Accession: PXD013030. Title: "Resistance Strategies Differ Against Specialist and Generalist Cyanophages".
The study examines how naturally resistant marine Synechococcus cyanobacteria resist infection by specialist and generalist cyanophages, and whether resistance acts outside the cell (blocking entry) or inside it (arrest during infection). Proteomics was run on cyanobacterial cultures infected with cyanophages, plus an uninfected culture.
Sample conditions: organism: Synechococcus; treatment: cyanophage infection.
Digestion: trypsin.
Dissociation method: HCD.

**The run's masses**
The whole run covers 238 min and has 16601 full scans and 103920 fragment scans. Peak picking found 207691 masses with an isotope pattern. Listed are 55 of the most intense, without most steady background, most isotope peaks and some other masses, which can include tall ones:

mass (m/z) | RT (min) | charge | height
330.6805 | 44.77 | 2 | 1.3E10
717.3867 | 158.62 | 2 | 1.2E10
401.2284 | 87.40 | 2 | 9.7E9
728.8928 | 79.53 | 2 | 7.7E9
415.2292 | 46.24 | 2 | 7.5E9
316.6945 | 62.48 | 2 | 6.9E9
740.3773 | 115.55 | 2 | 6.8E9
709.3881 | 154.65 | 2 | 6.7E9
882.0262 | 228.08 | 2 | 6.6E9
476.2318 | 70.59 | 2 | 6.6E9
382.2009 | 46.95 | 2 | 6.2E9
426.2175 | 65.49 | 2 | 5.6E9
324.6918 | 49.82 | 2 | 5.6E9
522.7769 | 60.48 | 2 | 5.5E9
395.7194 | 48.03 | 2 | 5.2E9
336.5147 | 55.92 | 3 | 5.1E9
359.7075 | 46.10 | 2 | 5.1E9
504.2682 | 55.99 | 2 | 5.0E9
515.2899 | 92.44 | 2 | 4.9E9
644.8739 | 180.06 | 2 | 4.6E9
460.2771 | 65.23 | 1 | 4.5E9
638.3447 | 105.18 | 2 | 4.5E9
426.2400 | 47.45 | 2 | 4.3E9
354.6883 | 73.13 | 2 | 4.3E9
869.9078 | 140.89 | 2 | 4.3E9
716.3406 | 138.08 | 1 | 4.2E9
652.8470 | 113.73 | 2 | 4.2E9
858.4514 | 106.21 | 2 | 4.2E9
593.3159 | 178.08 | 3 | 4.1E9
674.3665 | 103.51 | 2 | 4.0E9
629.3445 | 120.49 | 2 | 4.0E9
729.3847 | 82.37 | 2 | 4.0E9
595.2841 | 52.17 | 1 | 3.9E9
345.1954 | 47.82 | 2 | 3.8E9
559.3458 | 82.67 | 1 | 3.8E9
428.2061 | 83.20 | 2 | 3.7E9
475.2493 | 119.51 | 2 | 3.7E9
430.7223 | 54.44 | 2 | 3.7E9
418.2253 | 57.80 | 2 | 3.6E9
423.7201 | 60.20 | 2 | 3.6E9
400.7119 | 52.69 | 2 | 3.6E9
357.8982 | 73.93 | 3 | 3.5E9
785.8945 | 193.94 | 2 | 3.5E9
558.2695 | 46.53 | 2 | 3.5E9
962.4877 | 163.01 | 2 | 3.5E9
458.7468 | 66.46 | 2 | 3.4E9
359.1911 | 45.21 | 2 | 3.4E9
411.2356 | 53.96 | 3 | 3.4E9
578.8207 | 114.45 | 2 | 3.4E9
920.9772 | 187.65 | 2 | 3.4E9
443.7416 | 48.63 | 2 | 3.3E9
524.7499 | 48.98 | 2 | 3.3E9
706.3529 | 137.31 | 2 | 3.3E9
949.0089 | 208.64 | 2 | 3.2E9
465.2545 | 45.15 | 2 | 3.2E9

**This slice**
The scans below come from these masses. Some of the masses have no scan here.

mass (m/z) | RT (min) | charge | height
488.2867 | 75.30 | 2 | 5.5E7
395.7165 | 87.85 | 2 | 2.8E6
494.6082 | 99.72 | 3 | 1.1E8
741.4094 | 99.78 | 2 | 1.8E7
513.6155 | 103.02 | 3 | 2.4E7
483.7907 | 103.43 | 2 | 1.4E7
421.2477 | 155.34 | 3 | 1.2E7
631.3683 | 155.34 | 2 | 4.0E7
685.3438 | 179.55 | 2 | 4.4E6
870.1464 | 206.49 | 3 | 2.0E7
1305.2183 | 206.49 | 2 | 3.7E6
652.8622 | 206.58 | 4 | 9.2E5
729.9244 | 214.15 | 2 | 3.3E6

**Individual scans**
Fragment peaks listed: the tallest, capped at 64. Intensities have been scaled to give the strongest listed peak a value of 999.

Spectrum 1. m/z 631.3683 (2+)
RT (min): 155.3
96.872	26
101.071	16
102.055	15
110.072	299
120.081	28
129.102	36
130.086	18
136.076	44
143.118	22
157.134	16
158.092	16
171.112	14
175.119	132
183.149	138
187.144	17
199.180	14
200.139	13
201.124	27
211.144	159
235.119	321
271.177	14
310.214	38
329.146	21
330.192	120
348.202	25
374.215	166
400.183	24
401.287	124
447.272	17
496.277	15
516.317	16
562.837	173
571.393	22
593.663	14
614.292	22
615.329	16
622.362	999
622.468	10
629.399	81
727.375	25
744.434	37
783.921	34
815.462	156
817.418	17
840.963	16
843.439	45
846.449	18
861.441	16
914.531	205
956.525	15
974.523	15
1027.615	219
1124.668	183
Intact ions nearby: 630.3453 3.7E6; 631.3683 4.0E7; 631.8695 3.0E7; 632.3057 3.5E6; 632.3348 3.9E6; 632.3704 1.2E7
Leading candidate: HPLVADLDLIR 0.99
Peak assignments: 175.119 y(1), 401.287 y(3), 516.317 y(4), 629.399 y(5), 815.462 y(7), 914.531 y(8), 1027.615 y(9), 1124.668 y(10), 562.837 y(10)²⁺, 235.119 b(2), 348.202 b(3), 447.272 b(4), 861.441 b(8), 974.523 b(9), 158.092 y(1)-NH3, 271.177 y(2)-NH3, 330.192 b(3)-H2O, 615.329 b(6)-H2O, 843.439 b(8)-H2O, 956.525 b(9)-H2O, 622.362 precursor-H2O²⁺, 143.118 internal VA-CO, 171.112 internal VA, 183.149 internal PL-CO, 211.144 internal PL, 310.214 internal PLV, 496.277 internal PLVAD, 110.072 imm. H

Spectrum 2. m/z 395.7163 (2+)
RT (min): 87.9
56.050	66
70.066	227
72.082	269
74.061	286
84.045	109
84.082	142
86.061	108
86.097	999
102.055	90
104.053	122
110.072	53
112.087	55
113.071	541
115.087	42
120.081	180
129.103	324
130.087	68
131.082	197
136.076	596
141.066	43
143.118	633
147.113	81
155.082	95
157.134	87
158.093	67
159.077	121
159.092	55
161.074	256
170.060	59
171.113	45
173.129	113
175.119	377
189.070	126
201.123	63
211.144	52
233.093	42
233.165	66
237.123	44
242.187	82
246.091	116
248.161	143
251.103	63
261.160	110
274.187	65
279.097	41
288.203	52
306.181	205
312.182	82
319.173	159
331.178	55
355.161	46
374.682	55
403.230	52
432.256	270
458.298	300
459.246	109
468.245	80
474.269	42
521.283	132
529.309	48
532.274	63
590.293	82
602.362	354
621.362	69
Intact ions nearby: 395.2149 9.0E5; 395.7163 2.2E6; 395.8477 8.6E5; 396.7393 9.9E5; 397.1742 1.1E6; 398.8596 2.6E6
Leading candidate: GMGLISGR 0.95
Peak assignments: 175.119 y(1), 319.173 y(3), 432.256 y(4), 602.362 y(6), 189.070 b(2), 246.091 b(3), 158.093 y(1)-NH3, 161.074 a(2), 86.097 imm. L/I, 104.053 imm. M, 112.087 imm. R-NH3

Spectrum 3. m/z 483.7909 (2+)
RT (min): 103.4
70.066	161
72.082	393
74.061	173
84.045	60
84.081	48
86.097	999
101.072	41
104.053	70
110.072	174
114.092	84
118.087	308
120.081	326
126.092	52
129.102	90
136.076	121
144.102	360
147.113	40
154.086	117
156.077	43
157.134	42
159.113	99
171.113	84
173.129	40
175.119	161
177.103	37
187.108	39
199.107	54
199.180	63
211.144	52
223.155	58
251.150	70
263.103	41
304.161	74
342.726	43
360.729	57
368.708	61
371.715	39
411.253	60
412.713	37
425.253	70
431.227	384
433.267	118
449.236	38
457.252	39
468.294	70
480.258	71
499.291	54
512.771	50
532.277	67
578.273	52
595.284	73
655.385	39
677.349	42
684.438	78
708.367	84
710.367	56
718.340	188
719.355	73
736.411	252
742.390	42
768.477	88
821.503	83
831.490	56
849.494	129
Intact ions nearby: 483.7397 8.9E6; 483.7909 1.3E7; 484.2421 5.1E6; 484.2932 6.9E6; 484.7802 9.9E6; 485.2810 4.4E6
Leading candidate: TPLRPGGGIV 0.99
Peak assignments: 118.087 y(1), 499.291 y(6), 655.385 y(7), 768.477 y(8), 433.267 y(9)²⁺, 199.107 b(2), 468.294 b(4), 736.411 b(8), 368.708 b(8)²⁺, 849.494 b(9), 425.253 b(9)²⁺, 831.490 b(9)-H2O, 74.061 a(1), 171.113 a(2), 821.503 a(9), 211.144 internal PL, 70.066 imm. P, 72.082 imm. V, 86.097 imm. L/I

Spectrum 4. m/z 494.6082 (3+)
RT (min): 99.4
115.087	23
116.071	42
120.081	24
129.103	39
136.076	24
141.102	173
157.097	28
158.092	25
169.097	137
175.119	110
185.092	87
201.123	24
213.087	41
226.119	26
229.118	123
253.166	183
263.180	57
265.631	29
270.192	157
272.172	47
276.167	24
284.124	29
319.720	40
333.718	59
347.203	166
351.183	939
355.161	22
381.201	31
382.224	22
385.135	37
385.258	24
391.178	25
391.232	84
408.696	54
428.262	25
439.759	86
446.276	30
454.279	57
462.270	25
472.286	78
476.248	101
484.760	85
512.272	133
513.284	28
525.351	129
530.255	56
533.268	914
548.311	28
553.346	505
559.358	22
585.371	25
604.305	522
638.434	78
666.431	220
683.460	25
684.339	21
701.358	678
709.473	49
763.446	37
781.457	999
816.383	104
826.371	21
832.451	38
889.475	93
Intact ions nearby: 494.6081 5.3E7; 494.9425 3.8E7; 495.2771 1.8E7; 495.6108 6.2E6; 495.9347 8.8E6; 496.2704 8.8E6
Leading candidate: LRPSVLDPAGEATR 0.99
Peak assignments: 175.119 y(1), 276.167 y(2), 347.203 y(3), 476.248 y(4), 533.268 y(5), 604.305 y(6), 701.358 y(7), 351.183 y(7)²⁺, 816.383 y(8), 408.696 y(8)²⁺, 270.192 b(2), 454.279 b(4), 553.346 b(5), 666.431 b(6), 333.718 b(6)²⁺, 781.457 b(7), 391.232 b(7)²⁺, 439.759 b(8)²⁺, 158.092 y(1)-NH3, 253.166 b(2)-NH3, 763.446 b(7)-H2O, 382.224 b(7)-H2O²⁺, 525.351 a(5), 638.434 a(6), 141.102 internal PA-CO, 157.097 internal PS-CO, 169.097 internal PA, 185.092 internal PS, 201.123 internal LD-CO, 213.087 internal DP, 226.119 internal PAG, 229.118 internal LD, 284.124 internal DPA, 355.161 internal PAGE, 512.272 internal PSVLD

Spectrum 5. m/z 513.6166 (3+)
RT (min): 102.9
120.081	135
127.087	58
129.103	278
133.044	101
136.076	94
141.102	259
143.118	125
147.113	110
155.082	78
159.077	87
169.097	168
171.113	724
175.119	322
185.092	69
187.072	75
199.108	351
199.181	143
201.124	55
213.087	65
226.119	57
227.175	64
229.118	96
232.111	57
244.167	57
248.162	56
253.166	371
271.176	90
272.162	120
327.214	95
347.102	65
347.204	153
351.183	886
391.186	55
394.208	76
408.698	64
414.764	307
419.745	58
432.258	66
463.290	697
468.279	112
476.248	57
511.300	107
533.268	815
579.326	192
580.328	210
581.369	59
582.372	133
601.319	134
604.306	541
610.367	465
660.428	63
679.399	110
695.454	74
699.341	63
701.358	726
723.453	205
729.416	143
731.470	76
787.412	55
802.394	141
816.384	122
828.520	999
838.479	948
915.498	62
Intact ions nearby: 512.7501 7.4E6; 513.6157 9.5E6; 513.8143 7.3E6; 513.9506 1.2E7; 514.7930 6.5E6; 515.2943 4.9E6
Against scan 4, this peptide measures about 57.03 Da heavier. Recurring here: that scan's y(3), y(4), y(5), y(6), y(7), y(7)²⁺, y(8) and y(8)²⁺. Moved by the same mass: scan 4's b(2) to 327.214, b(4) to 511.300, b(5) to 610.367, b(6) to 723.453, b(7) to 838.479.
Leading candidate: (cam)-LRPSVLDPAGEATR 0.70 / other 0.30
Peak assignments: 175.119 y(1), 347.204 y(3), 476.248 y(4), 533.268 y(5), 604.306 y(6), 701.358 y(7), 351.183 y(7)²⁺, 816.384 y(8), 408.698 y(8)²⁺, 171.113 b(1), 327.214 b(2), 511.300 b(4), 610.367 b(5), 723.453 b(6), 838.479 b(7), 419.745 b(7)²⁺, 143.118 a(1), 582.372 a(5), 695.454 a(6), 141.102 internal PA-CO, 159.077 internal GE-CO, 169.097 internal PA, 185.092 internal PS, 187.072 internal GE, 201.124 internal LD-CO, 213.087 internal DP, 226.119 internal PAG, 229.118 internal LD

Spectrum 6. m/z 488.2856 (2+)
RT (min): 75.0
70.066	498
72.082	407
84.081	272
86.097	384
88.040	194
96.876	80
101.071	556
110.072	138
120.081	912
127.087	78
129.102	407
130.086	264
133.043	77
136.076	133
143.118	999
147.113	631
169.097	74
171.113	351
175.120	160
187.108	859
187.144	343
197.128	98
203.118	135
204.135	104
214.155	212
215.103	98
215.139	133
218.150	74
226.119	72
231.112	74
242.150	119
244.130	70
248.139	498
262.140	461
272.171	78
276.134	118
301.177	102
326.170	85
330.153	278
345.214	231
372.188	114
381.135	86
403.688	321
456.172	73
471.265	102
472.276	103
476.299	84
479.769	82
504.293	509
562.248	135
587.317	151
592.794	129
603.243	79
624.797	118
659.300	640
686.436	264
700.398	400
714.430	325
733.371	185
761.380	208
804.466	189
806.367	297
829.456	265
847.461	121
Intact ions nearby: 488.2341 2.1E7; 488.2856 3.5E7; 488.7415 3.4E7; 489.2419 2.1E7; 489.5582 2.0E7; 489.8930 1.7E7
Leading candidate: RLAYPIDK 0.95
Peak assignments: 147.113 y(1), 262.140 y(2), 472.276 y(4), 504.293 b(4), 301.177 b(5)²⁺, 714.430 b(6), 829.456 b(7), 129.102 y(1)-H2O, 130.086 y(1)-NH3, 244.130 y(2)-H2O, 476.299 a(4), 686.436 a(6), 479.769 precursor-NH3²⁺, 326.170 internal PID, 70.066 imm. P, 84.081 imm. K-NH3, 86.097 imm. L/I, 88.040 imm. D, 136.076 imm. Y

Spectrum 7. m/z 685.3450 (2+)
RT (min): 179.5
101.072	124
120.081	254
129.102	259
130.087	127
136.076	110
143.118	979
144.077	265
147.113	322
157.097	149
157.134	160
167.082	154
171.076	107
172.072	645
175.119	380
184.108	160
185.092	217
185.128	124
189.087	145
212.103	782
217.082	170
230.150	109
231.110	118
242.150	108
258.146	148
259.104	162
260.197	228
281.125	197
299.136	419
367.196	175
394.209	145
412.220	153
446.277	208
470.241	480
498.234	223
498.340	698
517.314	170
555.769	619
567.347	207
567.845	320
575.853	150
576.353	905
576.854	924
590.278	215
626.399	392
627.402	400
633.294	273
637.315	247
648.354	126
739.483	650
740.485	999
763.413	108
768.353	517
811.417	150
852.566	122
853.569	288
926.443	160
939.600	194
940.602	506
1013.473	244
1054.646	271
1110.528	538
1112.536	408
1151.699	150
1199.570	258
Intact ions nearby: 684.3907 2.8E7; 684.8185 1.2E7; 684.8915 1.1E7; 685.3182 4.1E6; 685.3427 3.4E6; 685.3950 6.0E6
Leading candidate: (cam)-ISSDFFEALQR 0.30 / other 0.70
Peak assignments: 175.119 y(1), 763.413 y(6), 1112.536 y(9), 1199.570 y(10), 258.146 b(2), 143.118 a(1), 230.150 a(2), 101.072 imm. Q, 120.081 imm. F

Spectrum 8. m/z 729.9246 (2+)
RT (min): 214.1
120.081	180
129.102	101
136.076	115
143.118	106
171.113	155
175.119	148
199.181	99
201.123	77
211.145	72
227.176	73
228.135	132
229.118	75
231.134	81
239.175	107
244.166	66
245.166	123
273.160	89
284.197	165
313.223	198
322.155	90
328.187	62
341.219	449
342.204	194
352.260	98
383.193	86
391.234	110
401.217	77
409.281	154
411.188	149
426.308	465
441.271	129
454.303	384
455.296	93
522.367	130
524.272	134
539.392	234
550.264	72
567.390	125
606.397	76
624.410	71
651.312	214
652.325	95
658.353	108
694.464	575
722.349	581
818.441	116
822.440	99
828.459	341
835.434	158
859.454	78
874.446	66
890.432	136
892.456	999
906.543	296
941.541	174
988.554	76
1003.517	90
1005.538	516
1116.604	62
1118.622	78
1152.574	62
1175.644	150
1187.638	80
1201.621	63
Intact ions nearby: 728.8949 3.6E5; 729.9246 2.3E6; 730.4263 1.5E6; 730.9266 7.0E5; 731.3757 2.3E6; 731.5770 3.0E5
Leading candidate: LGLGLLGIATLDRM(ox) 0.99
Peak assignments: 322.155 y(2), 550.264 y(4), 651.312 y(5), 722.349 y(6), 835.434 y(7), 892.456 y(8), 1005.538 y(9), 1118.622 y(10), 1175.644 y(11), 171.113 b(2), 284.197 b(3), 341.219 b(4), 454.303 b(5), 567.390 b(6), 624.410 b(7), 658.353 y(6)-CH4SO, 828.459 y(8)-CH4SO, 874.446 y(8)-H2O, 941.541 y(9)-CH4SO, 606.397 b(7)-H2O, 143.118 a(2), 313.223 a(4), 426.308 a(5), 539.392 a(6), 199.181 internal LL-CO, 201.123 internal LD-CO, 227.176 internal LL, 228.135 internal GLG, 229.118 internal LD

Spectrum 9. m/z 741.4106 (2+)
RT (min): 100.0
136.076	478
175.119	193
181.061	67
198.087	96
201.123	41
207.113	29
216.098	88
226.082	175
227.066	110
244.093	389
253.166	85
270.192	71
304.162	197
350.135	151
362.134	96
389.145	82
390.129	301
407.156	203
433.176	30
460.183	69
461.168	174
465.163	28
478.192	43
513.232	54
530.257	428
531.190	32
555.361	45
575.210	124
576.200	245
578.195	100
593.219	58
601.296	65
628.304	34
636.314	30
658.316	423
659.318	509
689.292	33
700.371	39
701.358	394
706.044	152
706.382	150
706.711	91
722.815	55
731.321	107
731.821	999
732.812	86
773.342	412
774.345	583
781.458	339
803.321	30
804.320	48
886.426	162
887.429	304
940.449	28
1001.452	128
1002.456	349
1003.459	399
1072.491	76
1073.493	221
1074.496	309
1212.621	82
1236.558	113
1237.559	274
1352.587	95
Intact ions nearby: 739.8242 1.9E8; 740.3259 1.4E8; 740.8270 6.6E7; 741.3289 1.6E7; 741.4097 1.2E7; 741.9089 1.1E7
Same neutral mass as scan 4, in a different charge state. Shared peaks include scan 4's b(2), b(7), y(1) and y(7).
Leading candidate: LRPSVLDPAGEATR 0.60 / other 0.40
Peak assignments: 175.119 y(1), 701.358 y(7), 1212.621 y(12), 270.192 b(2), 781.458 b(7), 253.166 b(2)-NH3
Apparently also in the isolation window: QDYADIDGAPEER, 2+, precursor 739.82. Ions: 244.093 b(2), 304.162 y(2), 407.156 b(3), 478.192 b(4), 530.257 y(4), 593.219 b(5), 601.296 y(5), 658.316 y(6), 773.342 y(7), 886.426 y(8), 1001.452 y(9), 1072.491 y(10)

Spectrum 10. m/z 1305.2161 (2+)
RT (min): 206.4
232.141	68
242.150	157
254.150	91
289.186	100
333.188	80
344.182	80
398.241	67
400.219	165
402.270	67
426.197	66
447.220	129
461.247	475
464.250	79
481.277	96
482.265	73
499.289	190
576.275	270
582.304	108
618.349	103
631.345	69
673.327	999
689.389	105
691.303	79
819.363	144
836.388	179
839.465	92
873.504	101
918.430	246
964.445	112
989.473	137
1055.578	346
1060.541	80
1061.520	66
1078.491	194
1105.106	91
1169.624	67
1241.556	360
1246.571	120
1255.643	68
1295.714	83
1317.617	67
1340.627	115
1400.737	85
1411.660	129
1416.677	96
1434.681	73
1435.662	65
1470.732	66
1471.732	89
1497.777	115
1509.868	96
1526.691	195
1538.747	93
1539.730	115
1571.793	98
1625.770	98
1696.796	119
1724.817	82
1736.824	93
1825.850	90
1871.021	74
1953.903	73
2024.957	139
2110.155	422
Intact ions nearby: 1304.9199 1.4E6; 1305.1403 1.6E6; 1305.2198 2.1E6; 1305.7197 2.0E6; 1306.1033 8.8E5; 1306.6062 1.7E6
Leading candidate: GTIQVPAAADKEQLEALALASEIAAK at M+1 0.90
Peak assignments: 289.186 y(3), 402.270 y(4), 618.349 y(6), 689.389 y(7), 873.504 y(9), 1871.021 y(18), 2110.155 y(21), 1055.578 y(21)²⁺, 1105.106 y(22)²⁺, 400.219 b(4), 499.289 b(5), 254.150 b(3)-H2O, 481.277 b(5)-H2O, 482.265 b(5)-NH3, 1295.714 precursor-H2O²⁺, 426.197 internal PAAAD

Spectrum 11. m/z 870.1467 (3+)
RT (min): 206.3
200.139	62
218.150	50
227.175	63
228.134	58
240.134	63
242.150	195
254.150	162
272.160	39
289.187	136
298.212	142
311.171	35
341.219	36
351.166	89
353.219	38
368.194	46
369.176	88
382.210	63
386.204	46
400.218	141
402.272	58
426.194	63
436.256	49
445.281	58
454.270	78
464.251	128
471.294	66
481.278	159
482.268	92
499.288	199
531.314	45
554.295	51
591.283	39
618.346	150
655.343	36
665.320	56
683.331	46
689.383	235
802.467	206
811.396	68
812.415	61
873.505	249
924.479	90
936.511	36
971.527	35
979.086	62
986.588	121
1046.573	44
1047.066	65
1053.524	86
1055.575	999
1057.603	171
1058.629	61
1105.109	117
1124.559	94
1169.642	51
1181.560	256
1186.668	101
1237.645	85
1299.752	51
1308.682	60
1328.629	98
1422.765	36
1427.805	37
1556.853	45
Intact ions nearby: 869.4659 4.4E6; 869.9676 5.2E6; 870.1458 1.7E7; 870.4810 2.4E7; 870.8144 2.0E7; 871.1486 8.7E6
Leading candidate: GTIQVPAAADKEQLEALALASEIAAK 0.99
Peak assignments: 218.150 y(2), 289.187 y(3), 402.272 y(4), 531.314 y(5), 618.346 y(6), 689.383 y(7), 802.467 y(8), 873.505 y(9), 986.588 y(10), 1186.668 y(12), 1299.752 y(13), 1427.805 y(14), 1556.853 y(15), 971.527 y(19)²⁺, 1055.575 y(21)²⁺, 1105.109 y(22)²⁺, 272.160 b(3), 400.218 b(4), 499.288 b(5), 924.479 b(10), 655.343 b(13)²⁺, 1422.765 b(14), 200.139 y(2)-H2O, 1169.642 y(12)-NH3, 1046.573 y(21)-H2O²⁺, 1047.066 y(21)-NH3²⁺, 254.150 b(3)-H2O, 382.210 b(4)-H2O, 481.278 b(5)-H2O, 471.294 a(5), 228.134 internal QV, 240.134 internal PAA, 242.150 internal IQ, 298.212 internal LAL, 311.171 internal PAAA, 341.219 internal IQV, 368.194 internal KEQ-H2O, 386.204 internal KEQ, 554.295 internal PAAADK

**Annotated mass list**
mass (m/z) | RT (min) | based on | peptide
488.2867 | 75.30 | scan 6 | RLAYPIDK
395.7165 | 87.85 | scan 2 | GMGLISGR
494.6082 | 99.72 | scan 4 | LRPSVLDPAGEATR
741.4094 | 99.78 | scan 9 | LRPSVLDPAGEATR (uncertain)
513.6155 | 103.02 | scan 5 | (cam)-LRPSVLDPAGEATR (uncertain)
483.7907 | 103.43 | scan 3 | TPLRPGGGIV
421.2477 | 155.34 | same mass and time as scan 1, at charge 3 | HPLVADLDLIR
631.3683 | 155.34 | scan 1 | HPLVADLDLIR
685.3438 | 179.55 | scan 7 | (cam)-ISSDFFEALQR (only a guess)
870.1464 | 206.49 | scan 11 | GTIQVPAAADKEQLEALALASEIAAK
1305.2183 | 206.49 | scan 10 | GTIQVPAAADKEQLEALALASEIAAK at M+1
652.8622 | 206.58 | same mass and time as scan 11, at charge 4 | GTIQVPAAADKEQLEALALASEIAAK
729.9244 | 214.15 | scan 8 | LGLGLLGIATLDRM(ox)